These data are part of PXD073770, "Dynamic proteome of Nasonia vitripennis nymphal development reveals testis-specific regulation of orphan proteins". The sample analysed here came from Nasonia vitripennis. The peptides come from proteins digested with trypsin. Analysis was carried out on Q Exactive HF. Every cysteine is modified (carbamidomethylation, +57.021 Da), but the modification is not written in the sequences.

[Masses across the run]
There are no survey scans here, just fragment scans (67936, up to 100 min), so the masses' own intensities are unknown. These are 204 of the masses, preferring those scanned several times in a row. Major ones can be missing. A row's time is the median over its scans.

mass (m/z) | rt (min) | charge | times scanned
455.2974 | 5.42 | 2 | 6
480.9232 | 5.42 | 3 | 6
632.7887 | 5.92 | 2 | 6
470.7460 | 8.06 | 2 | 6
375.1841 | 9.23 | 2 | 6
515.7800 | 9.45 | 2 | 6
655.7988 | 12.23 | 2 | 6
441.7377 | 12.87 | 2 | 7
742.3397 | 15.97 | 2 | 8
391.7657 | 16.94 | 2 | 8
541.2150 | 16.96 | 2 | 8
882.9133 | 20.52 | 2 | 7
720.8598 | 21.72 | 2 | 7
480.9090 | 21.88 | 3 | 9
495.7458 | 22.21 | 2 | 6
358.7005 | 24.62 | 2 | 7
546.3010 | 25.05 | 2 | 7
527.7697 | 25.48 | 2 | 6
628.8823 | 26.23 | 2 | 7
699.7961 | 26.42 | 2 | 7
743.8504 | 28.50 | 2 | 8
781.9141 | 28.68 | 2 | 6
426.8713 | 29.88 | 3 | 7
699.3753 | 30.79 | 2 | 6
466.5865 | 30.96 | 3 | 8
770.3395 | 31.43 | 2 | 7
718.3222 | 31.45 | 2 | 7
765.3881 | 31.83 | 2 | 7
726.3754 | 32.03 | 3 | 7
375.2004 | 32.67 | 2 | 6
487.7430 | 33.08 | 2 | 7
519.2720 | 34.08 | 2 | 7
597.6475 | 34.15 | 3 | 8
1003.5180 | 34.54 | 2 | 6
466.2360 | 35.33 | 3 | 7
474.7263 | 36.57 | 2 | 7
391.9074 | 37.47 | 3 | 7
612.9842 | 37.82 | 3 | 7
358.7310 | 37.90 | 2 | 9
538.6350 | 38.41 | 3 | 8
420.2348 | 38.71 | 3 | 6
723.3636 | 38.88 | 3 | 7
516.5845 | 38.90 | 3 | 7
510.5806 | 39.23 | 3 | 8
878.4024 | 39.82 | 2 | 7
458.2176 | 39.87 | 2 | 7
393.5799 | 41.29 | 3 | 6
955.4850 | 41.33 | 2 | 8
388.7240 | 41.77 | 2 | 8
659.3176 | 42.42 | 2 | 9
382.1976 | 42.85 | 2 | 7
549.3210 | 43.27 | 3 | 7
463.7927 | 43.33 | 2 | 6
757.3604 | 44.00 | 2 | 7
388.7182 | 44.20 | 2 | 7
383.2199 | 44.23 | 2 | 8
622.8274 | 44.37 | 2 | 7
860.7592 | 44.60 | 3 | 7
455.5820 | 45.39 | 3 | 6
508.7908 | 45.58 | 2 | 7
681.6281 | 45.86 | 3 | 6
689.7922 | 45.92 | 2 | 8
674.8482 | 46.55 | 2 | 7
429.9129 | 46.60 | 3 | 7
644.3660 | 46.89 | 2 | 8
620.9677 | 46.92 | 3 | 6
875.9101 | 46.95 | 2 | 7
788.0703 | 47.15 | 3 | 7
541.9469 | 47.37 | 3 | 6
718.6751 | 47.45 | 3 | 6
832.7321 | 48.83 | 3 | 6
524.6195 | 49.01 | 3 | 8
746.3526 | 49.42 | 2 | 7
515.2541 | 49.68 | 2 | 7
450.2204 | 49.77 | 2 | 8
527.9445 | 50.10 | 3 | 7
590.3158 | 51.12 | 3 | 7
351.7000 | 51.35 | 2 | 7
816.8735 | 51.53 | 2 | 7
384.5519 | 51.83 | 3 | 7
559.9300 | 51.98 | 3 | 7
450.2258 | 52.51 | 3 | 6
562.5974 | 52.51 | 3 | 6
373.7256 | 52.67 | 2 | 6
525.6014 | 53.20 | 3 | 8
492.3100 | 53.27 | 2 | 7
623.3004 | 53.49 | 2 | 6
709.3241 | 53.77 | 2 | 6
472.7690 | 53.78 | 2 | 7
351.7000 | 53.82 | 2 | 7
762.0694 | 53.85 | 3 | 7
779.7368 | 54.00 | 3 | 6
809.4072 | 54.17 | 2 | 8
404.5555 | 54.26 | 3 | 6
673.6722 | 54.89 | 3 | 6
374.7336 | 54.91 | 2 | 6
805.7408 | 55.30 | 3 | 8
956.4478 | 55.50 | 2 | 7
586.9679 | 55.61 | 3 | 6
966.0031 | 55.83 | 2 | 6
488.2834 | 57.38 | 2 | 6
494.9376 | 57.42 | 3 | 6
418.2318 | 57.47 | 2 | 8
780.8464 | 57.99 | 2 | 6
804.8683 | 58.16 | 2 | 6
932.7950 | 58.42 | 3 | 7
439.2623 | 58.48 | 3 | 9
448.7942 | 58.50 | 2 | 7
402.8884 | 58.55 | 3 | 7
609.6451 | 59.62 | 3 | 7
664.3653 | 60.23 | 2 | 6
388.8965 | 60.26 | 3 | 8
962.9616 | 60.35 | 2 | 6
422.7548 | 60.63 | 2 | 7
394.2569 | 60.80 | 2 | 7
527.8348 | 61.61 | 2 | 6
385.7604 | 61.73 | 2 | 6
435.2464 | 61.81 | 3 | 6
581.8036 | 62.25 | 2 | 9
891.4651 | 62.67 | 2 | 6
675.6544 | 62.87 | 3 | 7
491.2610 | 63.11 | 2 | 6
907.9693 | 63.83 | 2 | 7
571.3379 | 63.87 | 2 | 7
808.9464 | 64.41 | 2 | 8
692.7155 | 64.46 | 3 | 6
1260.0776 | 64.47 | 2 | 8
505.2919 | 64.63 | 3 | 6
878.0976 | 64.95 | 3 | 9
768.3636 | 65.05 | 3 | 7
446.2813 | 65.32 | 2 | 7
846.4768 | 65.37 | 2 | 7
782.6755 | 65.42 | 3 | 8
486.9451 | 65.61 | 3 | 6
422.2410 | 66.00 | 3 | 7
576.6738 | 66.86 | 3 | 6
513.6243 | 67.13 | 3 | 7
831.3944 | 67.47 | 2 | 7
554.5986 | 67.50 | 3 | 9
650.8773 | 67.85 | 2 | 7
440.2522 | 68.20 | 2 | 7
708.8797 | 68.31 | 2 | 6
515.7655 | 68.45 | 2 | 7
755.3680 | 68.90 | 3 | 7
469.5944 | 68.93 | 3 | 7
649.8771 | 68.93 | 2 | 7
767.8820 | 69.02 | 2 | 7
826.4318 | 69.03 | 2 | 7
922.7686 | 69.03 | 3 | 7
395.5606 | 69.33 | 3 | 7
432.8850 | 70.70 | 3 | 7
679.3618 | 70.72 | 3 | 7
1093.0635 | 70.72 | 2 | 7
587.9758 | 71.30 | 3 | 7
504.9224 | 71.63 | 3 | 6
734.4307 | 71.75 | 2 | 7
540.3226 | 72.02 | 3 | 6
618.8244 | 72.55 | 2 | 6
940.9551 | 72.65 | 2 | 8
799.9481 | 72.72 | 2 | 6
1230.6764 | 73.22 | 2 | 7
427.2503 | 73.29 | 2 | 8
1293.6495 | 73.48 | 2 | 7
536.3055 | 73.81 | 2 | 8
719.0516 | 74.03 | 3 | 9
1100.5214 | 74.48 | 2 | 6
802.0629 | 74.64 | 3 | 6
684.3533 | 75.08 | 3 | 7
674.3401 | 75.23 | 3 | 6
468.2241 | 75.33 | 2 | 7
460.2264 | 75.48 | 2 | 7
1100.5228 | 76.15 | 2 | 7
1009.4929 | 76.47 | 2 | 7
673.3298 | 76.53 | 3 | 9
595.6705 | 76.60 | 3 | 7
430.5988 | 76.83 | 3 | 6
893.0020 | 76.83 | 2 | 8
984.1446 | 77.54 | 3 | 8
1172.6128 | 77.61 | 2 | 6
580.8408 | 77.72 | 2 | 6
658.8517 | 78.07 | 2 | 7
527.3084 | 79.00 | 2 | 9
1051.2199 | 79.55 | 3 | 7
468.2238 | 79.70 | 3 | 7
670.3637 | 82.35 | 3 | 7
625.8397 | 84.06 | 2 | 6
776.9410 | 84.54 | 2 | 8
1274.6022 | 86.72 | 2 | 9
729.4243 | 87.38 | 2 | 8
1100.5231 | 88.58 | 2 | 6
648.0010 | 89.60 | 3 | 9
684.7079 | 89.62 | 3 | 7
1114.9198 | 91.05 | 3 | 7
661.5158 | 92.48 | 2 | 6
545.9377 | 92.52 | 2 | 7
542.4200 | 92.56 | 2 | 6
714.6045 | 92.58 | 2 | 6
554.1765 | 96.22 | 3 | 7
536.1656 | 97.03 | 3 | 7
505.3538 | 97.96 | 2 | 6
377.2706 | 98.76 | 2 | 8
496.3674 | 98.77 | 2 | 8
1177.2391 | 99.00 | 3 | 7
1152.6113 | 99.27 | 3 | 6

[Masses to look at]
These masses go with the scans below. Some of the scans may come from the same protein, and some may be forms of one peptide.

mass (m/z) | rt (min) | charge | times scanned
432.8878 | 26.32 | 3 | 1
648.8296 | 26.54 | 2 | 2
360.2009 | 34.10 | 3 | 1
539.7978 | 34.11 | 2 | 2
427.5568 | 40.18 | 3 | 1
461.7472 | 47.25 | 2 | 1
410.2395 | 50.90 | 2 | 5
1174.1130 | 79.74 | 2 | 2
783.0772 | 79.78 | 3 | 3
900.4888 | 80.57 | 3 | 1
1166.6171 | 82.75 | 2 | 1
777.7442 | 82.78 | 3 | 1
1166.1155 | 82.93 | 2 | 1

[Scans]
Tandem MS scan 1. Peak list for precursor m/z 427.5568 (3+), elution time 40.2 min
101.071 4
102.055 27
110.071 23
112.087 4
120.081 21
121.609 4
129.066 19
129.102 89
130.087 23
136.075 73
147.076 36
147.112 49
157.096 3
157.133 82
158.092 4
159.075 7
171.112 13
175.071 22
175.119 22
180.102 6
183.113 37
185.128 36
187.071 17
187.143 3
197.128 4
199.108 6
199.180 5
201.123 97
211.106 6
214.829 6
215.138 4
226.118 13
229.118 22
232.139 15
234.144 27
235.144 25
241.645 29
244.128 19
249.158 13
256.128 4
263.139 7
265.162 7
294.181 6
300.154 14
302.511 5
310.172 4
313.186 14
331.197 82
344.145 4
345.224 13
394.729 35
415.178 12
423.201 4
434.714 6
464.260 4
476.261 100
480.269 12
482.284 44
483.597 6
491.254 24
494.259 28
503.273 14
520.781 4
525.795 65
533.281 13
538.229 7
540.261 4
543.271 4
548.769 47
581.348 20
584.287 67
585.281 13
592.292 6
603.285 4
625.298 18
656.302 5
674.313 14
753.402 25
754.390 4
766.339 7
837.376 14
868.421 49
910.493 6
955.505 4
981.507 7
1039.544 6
Likeliest peptide: LADIDKMYPSK
Match confidence: confident
Runners-up: none in contention
Source protein: Myofilin (100120906, A0A7M7H4W4)
Peak labels: y1-H2O (129.102), y1-NH3 (130.087), Y immonium (136.075), y1 (147.112), y3-H2O++ (157.096), a2 (157.133), b2 (185.128), y2 (234.144), b3 (300.154), y3-H2O (313.186), y3 (331.197), internal DID (344.145), internal ADID (415.178), internal KMY (423.201), y7++ (434.714), y8++ (491.254), y4 (494.259), internal DKMY (538.229), y9-NH3++ (540.261), y9++ (548.769), y10++ (584.287), y5 (625.298), y7 (868.421), y8 (981.507)

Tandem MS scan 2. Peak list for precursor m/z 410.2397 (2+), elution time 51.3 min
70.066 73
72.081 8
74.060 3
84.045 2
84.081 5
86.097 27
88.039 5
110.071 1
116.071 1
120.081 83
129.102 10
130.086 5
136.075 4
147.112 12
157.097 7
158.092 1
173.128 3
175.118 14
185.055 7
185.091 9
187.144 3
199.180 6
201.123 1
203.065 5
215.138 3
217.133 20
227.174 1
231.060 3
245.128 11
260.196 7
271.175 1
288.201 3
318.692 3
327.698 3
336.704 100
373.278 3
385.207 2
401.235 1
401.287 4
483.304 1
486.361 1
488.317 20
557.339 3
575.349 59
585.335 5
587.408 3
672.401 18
Likeliest peptide: FPSSLLR
Match confidence: confident
Runners-up: none in contention
Source protein: Myofilin (100120906, A0A7M7H4W4)
Peak labels: P immonium (70.066), L/I immonium (86.097), F immonium (120.081), internal PS-CO (157.097), y1-NH3 (158.092), internal SL-CO (173.128), y1 (175.118), internal PS (185.091), internal LL-CO (199.180), internal SL (201.123), a2 (217.133), internal LL (227.174), b2 (245.128), y2-NH3 (271.175), y2 (288.201), y6-H2O++ (327.698), y6++ (336.704), internal PSSL (385.207), precursor-H2O++ (401.235), y3 (401.287), y4 (488.317), y5-H2O (557.339), y5 (575.349), y6 (672.401)

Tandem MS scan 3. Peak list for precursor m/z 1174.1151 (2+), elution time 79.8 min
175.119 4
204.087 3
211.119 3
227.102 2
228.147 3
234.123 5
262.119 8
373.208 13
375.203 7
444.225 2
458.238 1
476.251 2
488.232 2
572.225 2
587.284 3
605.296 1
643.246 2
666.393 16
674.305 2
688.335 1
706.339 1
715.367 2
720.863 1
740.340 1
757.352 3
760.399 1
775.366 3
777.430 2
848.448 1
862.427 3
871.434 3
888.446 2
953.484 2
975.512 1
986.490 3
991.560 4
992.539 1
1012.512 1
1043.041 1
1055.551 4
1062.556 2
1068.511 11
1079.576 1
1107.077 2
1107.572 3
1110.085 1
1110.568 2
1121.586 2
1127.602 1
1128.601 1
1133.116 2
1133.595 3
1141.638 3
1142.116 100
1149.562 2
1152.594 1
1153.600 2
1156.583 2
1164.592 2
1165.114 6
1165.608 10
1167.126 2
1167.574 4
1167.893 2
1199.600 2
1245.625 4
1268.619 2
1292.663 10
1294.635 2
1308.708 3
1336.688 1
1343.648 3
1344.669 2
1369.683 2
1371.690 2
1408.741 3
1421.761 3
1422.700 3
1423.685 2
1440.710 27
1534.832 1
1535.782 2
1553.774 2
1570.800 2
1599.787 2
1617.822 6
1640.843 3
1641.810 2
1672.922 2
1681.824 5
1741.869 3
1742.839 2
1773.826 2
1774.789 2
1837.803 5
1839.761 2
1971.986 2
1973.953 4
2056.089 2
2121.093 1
Likeliest peptide: ARPLLDM(ox)LEPSPYAPISAFSR
Match confidence: fairly confident
Runners-up: none in contention
Source protein: Myofilin (100120906, A0A7M7H4W4)
Peak labels: y1 (175.119), b2-NH3 (211.119), b2 (228.147), b6 (666.393), y7-NH3 (760.399), y7 (777.430), y8 (848.448), b9-CH4SO (991.560), b9 (1055.551), precursor-CH4SO++ (1142.116), b10 (1152.594), b10 13C (1153.600), precursor-H2O++ (1165.114), precursor-NH3++ (1165.608), y12 (1292.663), b12 (1336.688), b14-NH3 (1553.774), b14 (1570.800), y15-CH4SO (1617.822), y15 (1681.824)

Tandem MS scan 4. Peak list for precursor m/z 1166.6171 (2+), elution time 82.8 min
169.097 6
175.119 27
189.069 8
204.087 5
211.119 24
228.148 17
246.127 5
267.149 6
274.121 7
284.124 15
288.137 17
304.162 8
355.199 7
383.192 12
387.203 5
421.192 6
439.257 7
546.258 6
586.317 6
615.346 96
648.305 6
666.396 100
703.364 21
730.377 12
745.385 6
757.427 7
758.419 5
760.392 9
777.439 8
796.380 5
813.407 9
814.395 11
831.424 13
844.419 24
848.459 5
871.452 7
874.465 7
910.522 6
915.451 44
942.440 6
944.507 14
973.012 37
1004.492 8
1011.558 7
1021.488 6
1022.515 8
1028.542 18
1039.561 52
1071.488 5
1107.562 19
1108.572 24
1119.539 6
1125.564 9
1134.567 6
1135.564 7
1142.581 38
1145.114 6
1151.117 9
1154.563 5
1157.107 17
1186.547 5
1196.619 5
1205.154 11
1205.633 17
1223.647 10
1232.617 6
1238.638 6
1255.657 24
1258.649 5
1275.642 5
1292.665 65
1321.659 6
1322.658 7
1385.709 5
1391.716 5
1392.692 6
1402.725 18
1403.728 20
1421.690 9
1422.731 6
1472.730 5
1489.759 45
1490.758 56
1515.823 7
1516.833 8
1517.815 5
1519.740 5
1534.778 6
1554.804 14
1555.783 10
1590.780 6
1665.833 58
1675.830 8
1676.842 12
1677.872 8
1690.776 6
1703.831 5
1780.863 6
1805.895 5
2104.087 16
Likeliest peptide: ARPLLDMLEPSPYAPISAFSR isolated at M+1
Match confidence: confident
Runners-up: none in contention
Source protein: Myofilin (100120906, A0A7M7H4W4)
Peak labels: y1 (175.119), b2-NH3 (211.119), b2 (228.148), internal PLLD (439.257), b6 (666.396), y7-NH3 (760.392), y8 (848.459), b16-NH3++ (874.465), b8 (910.522), b9 (1039.561), y10 (1108.572), precursor-H2O++ (1157.107), b11-H2O (1205.633), b11 (1223.647), y12-NH3 (1275.642), y12 (1292.665), y13 (1421.690), y14 (1534.778), b14 (1554.804), y15 (1665.833), y16 (1780.863), y19 (2104.087)

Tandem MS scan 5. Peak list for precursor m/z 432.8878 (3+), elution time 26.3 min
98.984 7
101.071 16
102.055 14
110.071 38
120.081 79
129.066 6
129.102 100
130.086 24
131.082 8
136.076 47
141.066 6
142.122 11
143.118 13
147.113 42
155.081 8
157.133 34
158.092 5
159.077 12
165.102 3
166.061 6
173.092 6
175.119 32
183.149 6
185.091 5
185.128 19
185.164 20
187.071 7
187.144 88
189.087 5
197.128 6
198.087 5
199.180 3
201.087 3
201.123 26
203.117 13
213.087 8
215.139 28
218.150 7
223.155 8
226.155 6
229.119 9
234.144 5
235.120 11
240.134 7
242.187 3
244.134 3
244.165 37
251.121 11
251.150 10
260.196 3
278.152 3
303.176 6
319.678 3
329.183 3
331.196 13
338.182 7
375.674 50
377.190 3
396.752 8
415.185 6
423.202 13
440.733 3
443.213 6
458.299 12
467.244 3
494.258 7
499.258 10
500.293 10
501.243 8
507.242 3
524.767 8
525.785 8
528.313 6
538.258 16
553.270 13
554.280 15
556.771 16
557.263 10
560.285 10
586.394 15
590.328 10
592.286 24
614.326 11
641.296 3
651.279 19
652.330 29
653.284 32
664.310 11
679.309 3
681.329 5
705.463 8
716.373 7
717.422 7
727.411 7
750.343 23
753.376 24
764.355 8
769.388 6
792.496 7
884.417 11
Against scan 1, this peptide measures about 15.99 Da heavier. Recurring here: scan 1's b2, y1, y2, y3 and y4. Moved by the same mass, divided by the ion's charge: scan 1's y5 to 641.296, y7 to 884.417, y8++ to 499.258, y9++ to 556.771, y10++ to 592.286.
Likeliest peptide: LADIDKM(ox)YPSK
Match confidence: confident
Runners-up: none in contention
Source protein: Myofilin (100120906, A0A7M7H4W4)
Peak labels: y1-H2O (129.102), y1-NH3 (130.086), Y immonium (136.076), y1 (147.113), a2 (157.133), b2 (185.128), y2 (234.144), b6-H2O++ (319.678), y3 (331.196), y4 (494.258), y8++ (499.258), y9-CH4SO++ (524.767), y9++ (556.771), y10-CH4SO++ (560.285), y10++ (592.286), y5 (641.296), y6 (769.388), y7 (884.417)

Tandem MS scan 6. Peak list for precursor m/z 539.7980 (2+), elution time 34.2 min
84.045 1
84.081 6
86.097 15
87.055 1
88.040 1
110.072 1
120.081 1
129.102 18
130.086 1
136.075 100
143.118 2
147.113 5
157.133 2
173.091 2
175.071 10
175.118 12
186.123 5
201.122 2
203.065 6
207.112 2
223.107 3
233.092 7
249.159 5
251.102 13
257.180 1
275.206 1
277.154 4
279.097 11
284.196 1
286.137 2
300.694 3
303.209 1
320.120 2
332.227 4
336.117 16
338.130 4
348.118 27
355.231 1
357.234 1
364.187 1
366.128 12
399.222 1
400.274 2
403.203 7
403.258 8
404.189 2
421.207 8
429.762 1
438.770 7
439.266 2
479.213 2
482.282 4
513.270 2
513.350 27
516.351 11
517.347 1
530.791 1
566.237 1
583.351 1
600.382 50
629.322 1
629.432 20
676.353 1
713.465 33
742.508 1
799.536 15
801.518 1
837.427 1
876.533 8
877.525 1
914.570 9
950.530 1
Likeliest peptide: DSYLSPIKR
Match confidence: confident
Runners-up: none in contention
Source protein: Myofilin (100120906, A0A7M7H4W4)
Peak labels: K-NH3 immonium (84.081), L/I immonium (86.097), a1 (88.040), Y immonium (136.075), a2 (175.071), y1 (175.118), internal LS (201.122), b2 (203.065), internal SY-CO (223.107), internal SY-H2O (233.092), internal YL-CO (249.159), internal SY (251.102), y4++ (257.180), internal YL (277.154), y5++ (300.694), y2 (303.209), a3 (338.130), b3-H2O (348.118), y6++ (357.234), internal SYL (364.187), b3 (366.128), y7-H2O++ (429.762), y7++ (438.770), b4 (479.213), y8++ (482.282), y4 (513.350), precursor-H2O++ (530.791), b5 (566.237), y5-NH3 (583.351), y5 (600.382), y6 (713.465), y7 (876.533)
Probable co-eluting peptide: YDGIILAGKK, 2+, precursor 539.32. Ions: y1 (147.113), y2 (275.206), b2 (279.097), y3 (332.227), b3 (336.117), y5 (516.351), y6 (629.432), y8 (799.536), y9 (914.570)

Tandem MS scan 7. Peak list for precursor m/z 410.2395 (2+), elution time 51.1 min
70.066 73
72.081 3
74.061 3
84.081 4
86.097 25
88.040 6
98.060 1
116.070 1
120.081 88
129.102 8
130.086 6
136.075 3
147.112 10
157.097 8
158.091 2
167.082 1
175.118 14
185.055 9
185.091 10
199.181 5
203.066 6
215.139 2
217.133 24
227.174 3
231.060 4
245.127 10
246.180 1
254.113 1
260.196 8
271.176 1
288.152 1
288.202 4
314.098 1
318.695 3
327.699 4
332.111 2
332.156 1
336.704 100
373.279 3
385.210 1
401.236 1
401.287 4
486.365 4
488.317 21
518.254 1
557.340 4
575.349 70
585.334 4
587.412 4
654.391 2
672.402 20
The same precursor as scan 2 and at about the same time. The peaks in common include that scan's b2, y1, y2, y3, y4, y5, y6 and y6++.
Likeliest peptide: FPSSLLR
Match confidence: confident
Runners-up: none in contention
Source protein: Myofilin (100120906, A0A7M7H4W4)
Peak labels: P immonium (70.066), L/I immonium (86.097), F immonium (120.081), internal PS-CO (157.097), y1-NH3 (158.091), internal PS-H2O (167.082), y1 (175.118), internal PS (185.091), internal LL-CO (199.181), a2 (217.133), internal LL (227.174), b2 (245.127), y2-NH3 (271.176), internal SSL (288.152), y2 (288.202), y6-H2O++ (327.699), b3 (332.156), y6++ (336.704), internal PSSL (385.210), precursor-H2O++ (401.236), y3 (401.287), y4 (488.317), y5-H2O (557.340), y5 (575.349), y6-H2O (654.391), y6 (672.402)

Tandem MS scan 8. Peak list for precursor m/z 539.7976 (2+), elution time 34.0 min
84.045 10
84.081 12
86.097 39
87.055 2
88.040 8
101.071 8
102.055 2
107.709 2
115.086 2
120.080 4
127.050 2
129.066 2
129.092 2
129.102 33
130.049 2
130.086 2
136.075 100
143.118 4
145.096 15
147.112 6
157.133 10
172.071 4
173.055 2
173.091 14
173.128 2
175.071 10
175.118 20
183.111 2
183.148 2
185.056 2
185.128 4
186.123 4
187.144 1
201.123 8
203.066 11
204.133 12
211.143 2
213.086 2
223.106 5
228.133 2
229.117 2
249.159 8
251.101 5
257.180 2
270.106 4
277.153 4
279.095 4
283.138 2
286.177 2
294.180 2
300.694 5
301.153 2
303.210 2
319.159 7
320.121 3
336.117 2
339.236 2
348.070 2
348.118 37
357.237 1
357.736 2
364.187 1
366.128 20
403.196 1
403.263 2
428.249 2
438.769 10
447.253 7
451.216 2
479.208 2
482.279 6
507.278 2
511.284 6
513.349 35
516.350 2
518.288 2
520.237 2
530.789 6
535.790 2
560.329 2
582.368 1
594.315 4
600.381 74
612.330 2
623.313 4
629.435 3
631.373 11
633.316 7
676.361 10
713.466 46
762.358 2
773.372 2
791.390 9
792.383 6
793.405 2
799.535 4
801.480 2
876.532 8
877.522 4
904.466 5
The same precursor as scan 6 and at about the same time. Shared peaks include that scan's y4++, y5, y5++, y6, y6++, y7, y7++ and y8++.
Likeliest peptide: DSYLSPIKR
Match confidence: confident
Runners-up: none in contention
Source protein: Myofilin (100120906, A0A7M7H4W4)
Peak labels: K-NH3 immonium (84.081), L/I immonium (86.097), a1 (88.040), Y immonium (136.075), internal LS-CO (173.128), a2 (175.071), y1 (175.118), internal LS-H2O (183.111), internal PI-CO (183.148), b2-H2O (185.056), internal LS (201.123), b2 (203.066), internal PI (211.143), internal SY-CO (223.106), internal YL-CO (249.159), internal SY (251.101), y4++ (257.180), internal YL (277.153), y5++ (300.694), y2 (303.210), internal PIK (339.236), b3-H2O (348.118), y6++ (357.237), internal SYL (364.187), b3 (366.128), y7++ (438.769), a4 (451.216), b4 (479.208), y8++ (482.279), y4 (513.349), precursor-H2O++ (530.789), y5-H2O (582.368), y5 (600.381), y6 (713.466), y7 (876.532), b8 (904.466)
Probable co-eluting peptide: YDGIILAGKK, 2+, precursor 539.32. Ions: y1 (147.112), b2 (279.095), b3 (336.117), y4 (403.263), y5 (516.350), y6 (629.435), y8 (799.535)

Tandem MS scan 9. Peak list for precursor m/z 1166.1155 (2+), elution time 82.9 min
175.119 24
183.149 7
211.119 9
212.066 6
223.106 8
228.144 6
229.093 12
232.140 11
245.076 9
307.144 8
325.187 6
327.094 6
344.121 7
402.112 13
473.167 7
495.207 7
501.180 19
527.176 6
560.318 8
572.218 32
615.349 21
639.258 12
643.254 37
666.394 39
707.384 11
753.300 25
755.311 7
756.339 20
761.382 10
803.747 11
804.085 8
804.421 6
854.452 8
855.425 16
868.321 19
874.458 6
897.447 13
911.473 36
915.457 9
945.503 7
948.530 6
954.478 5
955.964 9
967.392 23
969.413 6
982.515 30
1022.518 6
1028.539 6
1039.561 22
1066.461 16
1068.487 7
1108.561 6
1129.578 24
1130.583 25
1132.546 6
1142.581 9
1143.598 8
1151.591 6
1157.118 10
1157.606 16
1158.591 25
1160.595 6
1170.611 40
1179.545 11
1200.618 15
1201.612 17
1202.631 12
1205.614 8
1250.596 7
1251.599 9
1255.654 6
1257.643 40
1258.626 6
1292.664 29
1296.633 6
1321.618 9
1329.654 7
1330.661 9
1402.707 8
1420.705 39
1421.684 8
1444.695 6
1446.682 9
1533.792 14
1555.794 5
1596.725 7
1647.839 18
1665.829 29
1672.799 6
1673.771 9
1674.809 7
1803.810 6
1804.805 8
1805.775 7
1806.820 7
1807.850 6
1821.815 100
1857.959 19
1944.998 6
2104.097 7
Relative to scan 3, this peptide measures about 16.00 Da lighter. Shared peaks include scan 3's b2, b6, y1 and y12. Shifted by that mass: that scan's b9 to 1039.561, y15 to 1665.829.
Likeliest peptide: ARPLLDMLEPSPYAPISAFSR
Match confidence: fairly confident
Runners-up: none in contention
Source protein: Myofilin (100120906, A0A7M7H4W4)
Peak labels: y1 (175.119), b2-NH3 (211.119), b2 (228.144), b6 (666.394), b16-NH3++ (874.458), b9-NH3 (1022.518), b9 (1039.561), y10 (1108.561), y20++ (1130.583), precursor-H2O++ (1157.118), precursor-NH3++ (1157.606), b11-H2O (1205.614), y12 (1292.664), y13 (1421.684), y15-H2O (1647.839), y15 (1665.829), y19 (2104.097)

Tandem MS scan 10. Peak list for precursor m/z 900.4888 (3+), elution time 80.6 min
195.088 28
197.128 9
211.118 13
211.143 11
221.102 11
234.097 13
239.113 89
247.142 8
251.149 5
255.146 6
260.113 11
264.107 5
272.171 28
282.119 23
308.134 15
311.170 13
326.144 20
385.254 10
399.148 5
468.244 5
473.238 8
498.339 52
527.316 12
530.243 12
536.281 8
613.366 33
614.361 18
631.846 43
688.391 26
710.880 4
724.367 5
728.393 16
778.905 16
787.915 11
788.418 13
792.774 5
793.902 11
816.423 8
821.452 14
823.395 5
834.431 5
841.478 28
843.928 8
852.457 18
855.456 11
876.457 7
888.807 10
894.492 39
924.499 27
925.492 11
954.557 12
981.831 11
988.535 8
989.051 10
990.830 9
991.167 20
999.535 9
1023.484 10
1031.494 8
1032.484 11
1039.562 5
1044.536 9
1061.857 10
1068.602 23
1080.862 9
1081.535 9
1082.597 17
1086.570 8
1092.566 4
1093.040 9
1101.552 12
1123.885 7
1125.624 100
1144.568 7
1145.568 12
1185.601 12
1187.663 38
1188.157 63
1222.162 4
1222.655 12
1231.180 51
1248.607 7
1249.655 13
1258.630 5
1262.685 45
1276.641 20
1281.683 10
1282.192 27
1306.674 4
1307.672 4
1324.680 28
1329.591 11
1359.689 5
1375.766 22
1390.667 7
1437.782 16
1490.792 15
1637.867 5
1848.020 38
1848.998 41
Likeliest peptide: HTSPLSTKPLFDIHGNLLDDILPR
Match confidence: confident
Runners-up: none in contention
Source protein: Myofilin (100120906, A0A7M7H4W4)
Peak labels: internal HG (195.088), a2 (211.118), internal PL (211.143), b2-H2O (221.102), b2 (239.113), internal IH (251.149), y2-NH3 (255.146), y2 (272.171), b3-H2O (308.134), b3 (326.144), y3 (385.254), internal PLFD (473.238), y4 (498.339), internal PLSTK (527.316), b5 (536.281), y5 (613.366), y11++ (631.846), y12++ (688.391), b13-NH3++ (710.880), b7 (724.367), y6 (728.393), b14-H2O++ (778.905), b14++ (787.915), b14++ 13C (788.418), b15++ (816.423), b8-H2O (834.431), y7 (841.478), b8 (852.457), precursor-H2O+++ (894.492), y16++ (924.499), y8 (954.557), y17++ (988.535), y9 (1068.602), y19++ (1082.597), b20-H2O++ (1092.566), b20-NH3++ (1093.040), b20++ (1101.552), y10 (1125.624), y21++ (1187.663), y21++ 13C (1188.157), y22-H2O++ (1222.162), y22-NH3++ (1222.655), y22++ (1231.180), y11 (1262.685), y23++ (1281.683), y23++ 13C (1282.192), b12-H2O (1306.674), b12-NH3 (1307.672), b12 (1324.680), y12 (1375.766), b13 (1437.782), y13 (1490.792), y14 (1637.867), y16 (1848.020)

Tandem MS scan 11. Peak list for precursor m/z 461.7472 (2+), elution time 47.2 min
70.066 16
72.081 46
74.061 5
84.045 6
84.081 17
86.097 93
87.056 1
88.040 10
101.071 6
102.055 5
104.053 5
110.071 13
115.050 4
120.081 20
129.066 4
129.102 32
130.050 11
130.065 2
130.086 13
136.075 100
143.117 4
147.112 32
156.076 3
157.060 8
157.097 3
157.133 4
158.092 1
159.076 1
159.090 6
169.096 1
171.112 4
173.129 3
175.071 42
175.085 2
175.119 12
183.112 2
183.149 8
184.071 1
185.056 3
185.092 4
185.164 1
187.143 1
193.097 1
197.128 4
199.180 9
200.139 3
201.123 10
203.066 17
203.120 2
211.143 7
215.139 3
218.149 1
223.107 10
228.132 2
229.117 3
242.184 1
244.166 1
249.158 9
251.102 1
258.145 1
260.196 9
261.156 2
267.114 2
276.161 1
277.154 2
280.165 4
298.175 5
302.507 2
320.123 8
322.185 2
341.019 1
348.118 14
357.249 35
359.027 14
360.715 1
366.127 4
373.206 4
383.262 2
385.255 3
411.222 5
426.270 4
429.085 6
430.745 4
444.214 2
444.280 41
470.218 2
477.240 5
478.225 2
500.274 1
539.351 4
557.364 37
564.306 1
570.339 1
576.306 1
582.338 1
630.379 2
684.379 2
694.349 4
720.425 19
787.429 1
Compared with scan 8, this peptide measures about 156.10 Da lighter. Recurring here: that scan's b2 and b3. Moved by the same mass: scan 8's y2 to 147.112 (y1 here), y4 to 357.249 (y3 here), y5 to 444.280 (y4 here), y6 to 557.364 (y5 here), y7 to 720.425 (y6 here).
Likeliest peptide: DSYLSPIK
Match confidence: confident
Runners-up: none in contention
Source protein: Myofilin (100120906, A0A7M7H4W4)
Peak labels: P immonium (70.066), K-NH3 immonium (84.081), L/I immonium (86.097), a1 (88.040), y1-H2O (129.102), y1-NH3 (130.086), Y immonium (136.075), y1 (147.112), internal SP-CO (157.097), internal LS-CO (173.129), a2 (175.071), internal LS-H2O (183.112), internal PI-CO (183.149), b2-H2O (185.056), internal SP (185.092), internal LS (201.123), b2 (203.066), internal PI (211.143), internal SY-CO (223.107), y2-H2O (242.184), internal YL-CO (249.158), internal SY (251.102), y2 (260.196), internal YL (277.154), internal LSP-H2O (280.165), internal LSP (298.175), b3-H2O (348.118), y3 (357.249), y6++ (360.715), b3 (366.127), y4-H2O (426.270), y4 (444.280), y5-H2O (539.351), y5 (557.364), y6 (720.425)

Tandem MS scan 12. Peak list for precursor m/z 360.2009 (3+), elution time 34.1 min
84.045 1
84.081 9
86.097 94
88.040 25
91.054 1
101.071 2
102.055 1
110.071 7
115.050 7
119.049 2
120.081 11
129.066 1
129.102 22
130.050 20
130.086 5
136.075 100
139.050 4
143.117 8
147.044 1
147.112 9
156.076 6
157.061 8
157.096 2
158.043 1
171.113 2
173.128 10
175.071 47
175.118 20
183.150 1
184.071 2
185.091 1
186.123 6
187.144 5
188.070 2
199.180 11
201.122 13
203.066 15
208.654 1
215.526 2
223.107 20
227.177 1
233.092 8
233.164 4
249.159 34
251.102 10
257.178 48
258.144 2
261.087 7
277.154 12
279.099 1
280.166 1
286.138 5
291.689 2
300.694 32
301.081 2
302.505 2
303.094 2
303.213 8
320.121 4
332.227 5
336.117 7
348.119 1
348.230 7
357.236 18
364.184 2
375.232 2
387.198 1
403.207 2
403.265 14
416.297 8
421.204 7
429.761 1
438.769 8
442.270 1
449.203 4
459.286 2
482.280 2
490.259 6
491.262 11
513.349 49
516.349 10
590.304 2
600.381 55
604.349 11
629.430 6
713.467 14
The same neutral mass as scan 8, at another charge and at about the same time. Recurring here: that scan's y4, y4++, y5, y5++, y6, y6++, y7++ and y8++.
Likeliest peptide: DSYLSPIKR
Match confidence: confident
Runners-up: none in contention
Source protein: Myofilin (100120906, A0A7M7H4W4)
Peak labels: K-NH3 immonium (84.081), L/I immonium (86.097), a1 (88.040), Y immonium (136.075), internal SP-CO (157.096), internal LS-CO (173.128), a2 (175.071), y1 (175.118), internal SP (185.091), internal LS (201.122), b2 (203.066), y3++ (208.654), internal SY-CO (223.107), internal SY-H2O (233.092), internal YL-CO (249.159), internal SY (251.102), y4++ (257.178), internal YL (277.154), y5-H2O++ (291.689), y5++ (300.694), y2 (303.213), b3-H2O (348.119), y6-H2O++ (348.230), y6++ (357.236), internal SYL (364.184), y3 (416.297), y7-H2O++ (429.761), y7++ (438.769), y8++ (482.280), y4 (513.349), y5 (600.381), y6 (713.467)
Probable co-eluting peptide: YDGIILAGKK, 3+, precursor 359.88. Ions: y1 (147.112), b2 (279.099), y3 (332.227), b3 (336.117), y4 (403.265), b4 (449.203), y5 (516.349), y6 (629.430)

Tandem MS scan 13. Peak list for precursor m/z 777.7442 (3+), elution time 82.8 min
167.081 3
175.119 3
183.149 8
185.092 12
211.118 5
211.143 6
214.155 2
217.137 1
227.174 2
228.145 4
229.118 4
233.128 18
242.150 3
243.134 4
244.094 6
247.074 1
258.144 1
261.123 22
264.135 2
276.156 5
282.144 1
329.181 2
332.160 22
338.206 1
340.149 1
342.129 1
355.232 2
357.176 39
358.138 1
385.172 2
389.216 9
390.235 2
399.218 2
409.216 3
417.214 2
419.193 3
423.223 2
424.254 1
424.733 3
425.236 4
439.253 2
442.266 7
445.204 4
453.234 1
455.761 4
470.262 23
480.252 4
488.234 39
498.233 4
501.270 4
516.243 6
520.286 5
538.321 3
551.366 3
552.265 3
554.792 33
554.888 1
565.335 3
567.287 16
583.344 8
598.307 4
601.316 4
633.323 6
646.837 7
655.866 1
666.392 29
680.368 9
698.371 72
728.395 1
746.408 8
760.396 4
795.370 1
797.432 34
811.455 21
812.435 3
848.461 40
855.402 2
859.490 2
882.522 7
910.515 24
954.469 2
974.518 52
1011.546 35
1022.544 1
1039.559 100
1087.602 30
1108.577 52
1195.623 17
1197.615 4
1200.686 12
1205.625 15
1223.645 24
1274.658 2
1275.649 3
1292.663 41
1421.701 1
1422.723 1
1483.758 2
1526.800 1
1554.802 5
Same neutral mass as scan 9, in a different charge state and at about the same time. Recurring here: that scan's b2, b6, b9, y1, y10, y12 and y13.
Likeliest peptide: ARPLLDMLEPSPYAPISAFSR
Match confidence: confident
Runners-up: none in contention
Source protein: Myofilin (100120906, A0A7M7H4W4)
Peak labels: internal PS-H2O (167.081), y1 (175.119), internal PL-CO (183.149), internal PS (185.092), b2-NH3 (211.118), internal PL (211.143), internal LL (227.174), b2 (228.145), internal LD (229.118), internal PY-CO (233.128), internal LE (243.134), internal DM (247.074), internal PY (261.123), internal PSP-H2O (264.135), internal PSP (282.144), internal PYA (332.160), y7++ (389.216), b7++ (399.218), y3 (409.216), internal SPYA (419.193), y8++ (424.733), y8++ 13C (425.236), internal PLLD (439.253), internal PSPY (445.204), b8++ (455.761), y4 (480.252), internal PSPYA (516.243), b9++ (520.286), b5 (551.366), y10++ (554.792), y5 (567.287), y11++ (598.307), y12++ (646.837), b6 (666.392), y6 (680.368), y7-NH3 (760.396), b7 (797.432), y8 (848.461), a8 (882.522), b8 (910.515), b9-NH3 (1022.544), b9 (1039.559), y10 (1108.577), y11 (1195.623), b11-H2O (1205.625), b11 (1223.645), y12-H2O (1274.658), y12-NH3 (1275.649), y12 (1292.663), y13 (1421.701), b13 (1483.758), a14 (1526.800), b14 (1554.802)

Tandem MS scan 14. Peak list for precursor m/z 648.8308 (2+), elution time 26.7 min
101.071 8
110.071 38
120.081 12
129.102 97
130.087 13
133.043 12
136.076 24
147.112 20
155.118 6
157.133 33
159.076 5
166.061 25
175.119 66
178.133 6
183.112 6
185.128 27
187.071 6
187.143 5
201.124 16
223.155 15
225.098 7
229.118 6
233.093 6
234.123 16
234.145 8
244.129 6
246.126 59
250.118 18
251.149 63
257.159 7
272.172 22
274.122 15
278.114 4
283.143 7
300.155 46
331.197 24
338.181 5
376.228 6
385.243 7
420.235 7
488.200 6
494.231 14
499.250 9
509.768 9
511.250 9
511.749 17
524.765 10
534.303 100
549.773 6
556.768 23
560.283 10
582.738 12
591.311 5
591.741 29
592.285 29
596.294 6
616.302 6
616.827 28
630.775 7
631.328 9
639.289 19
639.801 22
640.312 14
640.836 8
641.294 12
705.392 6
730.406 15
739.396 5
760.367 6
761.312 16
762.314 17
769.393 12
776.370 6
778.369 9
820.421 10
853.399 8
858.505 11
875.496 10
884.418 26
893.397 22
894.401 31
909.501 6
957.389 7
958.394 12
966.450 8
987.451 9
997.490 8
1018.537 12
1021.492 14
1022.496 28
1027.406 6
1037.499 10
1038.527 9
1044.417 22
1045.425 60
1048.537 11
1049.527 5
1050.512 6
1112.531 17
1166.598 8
Same neutral mass as scan 5, in a different charge state and at about the same time. Recurring here: scan 5's y2, y3, y5, y6, y7, y8++, y9++ and y10++.
Likeliest peptide: LADIDKM(ox)YPSK
Match confidence: confident
Runners-up: none in contention
Source protein: Myofilin (100120906, A0A7M7H4W4)
Peak labels: y1-H2O (129.102), y1-NH3 (130.087), Y immonium (136.076), y1 (147.112), a2 (157.133), b2 (185.128), y2 (234.145), b3 (300.155), y3 (331.197), y8++ (499.250), y9-CH4SO++ (524.765), y9++ (556.768), y10-CH4SO++ (560.283), y10++ (592.285), precursor-CH4SO++ (616.827), precursor-NH3++ (640.312), y5 (641.294), y6-CH4SO (705.392), b7-CH4SO (739.396), y6 (769.393), y7-CH4SO (820.421), y7 (884.418), b8 (966.450), y8 (997.490), y9 (1112.531)

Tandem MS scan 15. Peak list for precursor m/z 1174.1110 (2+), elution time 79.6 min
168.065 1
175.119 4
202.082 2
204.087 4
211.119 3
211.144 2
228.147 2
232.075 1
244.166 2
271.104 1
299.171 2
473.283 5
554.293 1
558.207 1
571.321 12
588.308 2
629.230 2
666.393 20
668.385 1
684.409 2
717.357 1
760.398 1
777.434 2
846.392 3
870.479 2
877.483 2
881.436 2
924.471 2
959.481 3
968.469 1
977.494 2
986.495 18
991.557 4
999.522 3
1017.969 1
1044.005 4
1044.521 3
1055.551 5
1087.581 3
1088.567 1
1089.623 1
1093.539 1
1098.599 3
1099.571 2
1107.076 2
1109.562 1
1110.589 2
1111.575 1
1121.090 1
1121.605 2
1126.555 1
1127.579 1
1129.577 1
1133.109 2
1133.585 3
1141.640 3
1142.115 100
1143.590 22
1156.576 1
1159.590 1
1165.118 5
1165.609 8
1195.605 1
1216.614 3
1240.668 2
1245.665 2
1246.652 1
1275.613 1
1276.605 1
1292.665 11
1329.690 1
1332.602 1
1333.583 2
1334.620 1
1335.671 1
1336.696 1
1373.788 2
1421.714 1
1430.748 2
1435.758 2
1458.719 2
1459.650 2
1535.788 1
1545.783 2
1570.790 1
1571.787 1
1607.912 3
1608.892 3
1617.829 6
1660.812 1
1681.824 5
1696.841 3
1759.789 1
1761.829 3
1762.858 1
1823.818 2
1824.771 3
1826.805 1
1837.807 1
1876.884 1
The same precursor as scan 3 and at about the same time. The peaks in common include scan 3's b6, b9, b12, b14, y1, y7, y12 and y15.
Likeliest peptide: ARPLLDM(ox)LEPSPYAPISAFSR
Match confidence: fairly confident
Runners-up: none in contention
Source protein: Myofilin (100120906, A0A7M7H4W4)
Peak labels: y1 (175.119), b2-NH3 (211.119), b2 (228.147), b6 (666.393), y7-NH3 (760.398), y7 (777.434), b9-CH4SO (991.557), b9 (1055.551), y20-H2O++ (1129.577), precursor-CH4SO++ (1142.115), precursor-H2O++ (1165.118), precursor-NH3++ (1165.609), y11 (1195.605), y12 (1292.665), b12 (1336.696), y13 (1421.714), b13-CH4SO (1435.758), b14 (1570.790), b14 13C (1571.787), y15-CH4SO (1617.829), y15 (1681.824)

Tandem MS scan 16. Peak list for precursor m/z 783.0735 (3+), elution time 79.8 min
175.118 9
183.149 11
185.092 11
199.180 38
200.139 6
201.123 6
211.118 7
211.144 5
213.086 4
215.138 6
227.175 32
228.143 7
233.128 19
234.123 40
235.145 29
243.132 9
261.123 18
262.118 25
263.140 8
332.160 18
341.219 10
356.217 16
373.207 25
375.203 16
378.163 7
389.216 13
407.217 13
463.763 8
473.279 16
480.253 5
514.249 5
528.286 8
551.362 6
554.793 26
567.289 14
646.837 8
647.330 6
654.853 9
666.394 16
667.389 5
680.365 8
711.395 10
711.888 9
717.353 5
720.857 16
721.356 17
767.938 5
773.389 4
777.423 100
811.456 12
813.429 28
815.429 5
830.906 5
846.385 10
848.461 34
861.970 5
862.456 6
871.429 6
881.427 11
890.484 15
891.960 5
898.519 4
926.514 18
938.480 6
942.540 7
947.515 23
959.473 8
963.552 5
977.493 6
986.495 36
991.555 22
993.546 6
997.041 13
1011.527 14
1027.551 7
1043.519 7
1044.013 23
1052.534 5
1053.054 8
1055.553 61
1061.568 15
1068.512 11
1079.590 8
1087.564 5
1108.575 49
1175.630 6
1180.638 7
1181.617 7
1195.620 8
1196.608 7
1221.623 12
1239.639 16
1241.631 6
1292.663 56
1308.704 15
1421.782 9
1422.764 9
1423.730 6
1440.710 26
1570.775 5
Same neutral mass as scan 15, at another charge and at about the same time. Recurring here: scan 15's b2, b6, b9, b14, y1, y7, y11 and y12.
Likeliest peptide: ARPLLDM(ox)LEPSPYAPISAFSR
Match confidence: confident
Runners-up: none in contention
Source protein: Myofilin (100120906, A0A7M7H4W4)
Peak labels: y1 (175.118), b2-NH3 (211.118), b2 (228.143), internal PYA (332.160), y7++ (389.216), b7++ (407.217), b8++ (463.763), y4 (480.253), b9++ (528.286), b5 (551.362), y10++ (554.793), y5 (567.289), y12++ (646.837), b6 (666.394), y6 (680.365), y7 (777.423), b7 (813.429), y8 (848.461), a8 (898.519), b8 (926.514), b9-CH4SO (991.555), y9 (1011.527), b9 (1055.553), y10 (1108.575), y11 (1195.620), b11-H2O (1221.623), b11 (1239.639), y12 (1292.663), b14 (1570.775)
Probable co-eluting peptide: YVDPLTDDTLEKIEEDGIQR, 3+, precursor 783.72. Ions: b2 (263.140), b3 (378.163), y4 (473.279), y6 (717.353), y8 (959.473)

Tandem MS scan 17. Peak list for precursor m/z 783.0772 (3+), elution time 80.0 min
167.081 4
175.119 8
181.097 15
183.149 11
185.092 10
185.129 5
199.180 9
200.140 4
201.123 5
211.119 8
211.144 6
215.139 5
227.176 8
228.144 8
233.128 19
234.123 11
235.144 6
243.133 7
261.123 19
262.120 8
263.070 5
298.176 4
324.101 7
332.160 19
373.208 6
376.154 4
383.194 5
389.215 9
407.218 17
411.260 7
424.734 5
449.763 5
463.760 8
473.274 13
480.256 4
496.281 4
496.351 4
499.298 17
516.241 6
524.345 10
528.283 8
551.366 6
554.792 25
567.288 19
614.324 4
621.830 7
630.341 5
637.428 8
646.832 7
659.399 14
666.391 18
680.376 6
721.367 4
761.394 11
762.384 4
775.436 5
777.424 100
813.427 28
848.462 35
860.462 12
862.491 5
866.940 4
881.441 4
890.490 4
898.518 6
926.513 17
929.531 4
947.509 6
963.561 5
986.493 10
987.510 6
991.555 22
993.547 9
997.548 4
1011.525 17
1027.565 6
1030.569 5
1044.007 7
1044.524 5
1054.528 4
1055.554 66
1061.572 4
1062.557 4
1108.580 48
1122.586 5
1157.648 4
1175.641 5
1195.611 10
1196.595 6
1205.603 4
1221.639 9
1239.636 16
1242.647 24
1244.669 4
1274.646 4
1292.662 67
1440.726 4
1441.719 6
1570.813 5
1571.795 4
The same neutral mass as scan 15, in a different charge state and at about the same time. The peaks in common include that scan's b2, b6, b9, y1, y7, y11 and y12.
Likeliest peptide: ARPLLDM(ox)LEPSPYAPISAFSR
Match confidence: confident
Runners-up: none in contention
Source protein: Myofilin (100120906, A0A7M7H4W4)
Peak labels: internal PS-H2O (167.081), y1 (175.119), internal PL-CO (183.149), internal PS (185.092), internal LL-CO (199.180), internal IS (201.123), b2-NH3 (211.119), internal PL (211.144), internal LE-CO (215.139), internal LL (227.176), b2 (228.144), internal PY-CO (233.128), internal LE (243.133), internal PY (261.123), internal DM(ox) (263.070), internal PIS (298.176), internal PYA (332.160), internal LDM(ox) (376.154), y7++ (389.215), b7++ (407.218), y8++ (424.734), b8++ (463.760), y4 (480.256), internal PSPYA (516.241), b9++ (528.283), b5 (551.366), y10++ (554.792), y5 (567.288), y12++ (646.832), b6 (666.391), y6 (680.376), y7 (777.424), b7 (813.427), y8 (848.462), a8 (898.518), b8 (926.513), b9-CH4SO (991.555), y9 (1011.525), a9 (1027.565), b9 (1055.554), y10 (1108.580), b11-CH4SO (1175.641), y11 (1195.611), b11-H2O (1221.639), b11 (1239.636), y12-H2O (1274.646), y12 (1292.662)

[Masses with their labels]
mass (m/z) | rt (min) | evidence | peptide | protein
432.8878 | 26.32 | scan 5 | LADIDKM(ox)YPSK | Myofilin (A0A7M7H4W4)
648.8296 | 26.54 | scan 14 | LADIDKM(ox)YPSK | Myofilin (A0A7M7H4W4)
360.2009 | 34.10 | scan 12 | DSYLSPIKR | Myofilin (A0A7M7H4W4)
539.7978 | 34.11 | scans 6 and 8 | DSYLSPIKR | Myofilin (A0A7M7H4W4)
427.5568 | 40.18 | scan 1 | LADIDKMYPSK | Myofilin (A0A7M7H4W4)
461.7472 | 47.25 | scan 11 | DSYLSPIK | Myofilin (A0A7M7H4W4)
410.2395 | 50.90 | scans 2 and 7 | FPSSLLR | Myofilin (A0A7M7H4W4)
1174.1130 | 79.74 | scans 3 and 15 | ARPLLDM(ox)LEPSPYAPISAFSR | Myofilin (A0A7M7H4W4)
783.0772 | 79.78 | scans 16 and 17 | ARPLLDM(ox)LEPSPYAPISAFSR | Myofilin (A0A7M7H4W4)
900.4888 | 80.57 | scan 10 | HTSPLSTKPLFDIHGNLLDDILPR | Myofilin (A0A7M7H4W4)
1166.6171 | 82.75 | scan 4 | ARPLLDMLEPSPYAPISAFSR isolated at M+1 | Myofilin (A0A7M7H4W4)
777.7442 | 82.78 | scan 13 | ARPLLDMLEPSPYAPISAFSR | Myofilin (A0A7M7H4W4)
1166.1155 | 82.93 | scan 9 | ARPLLDMLEPSPYAPISAFSR | Myofilin (A0A7M7H4W4)

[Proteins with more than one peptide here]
- Scans 1, 2, 3, 4, 5, 6, 7, 8, 9, 10, 11, 12, 13, 14, 15, 16 and 17: 6 peptides of Myofilin (100120906, A0A7M7H4W4). These scans cover residues 132-142, 149-179, 182-202 and 228-236 of its 276 residues.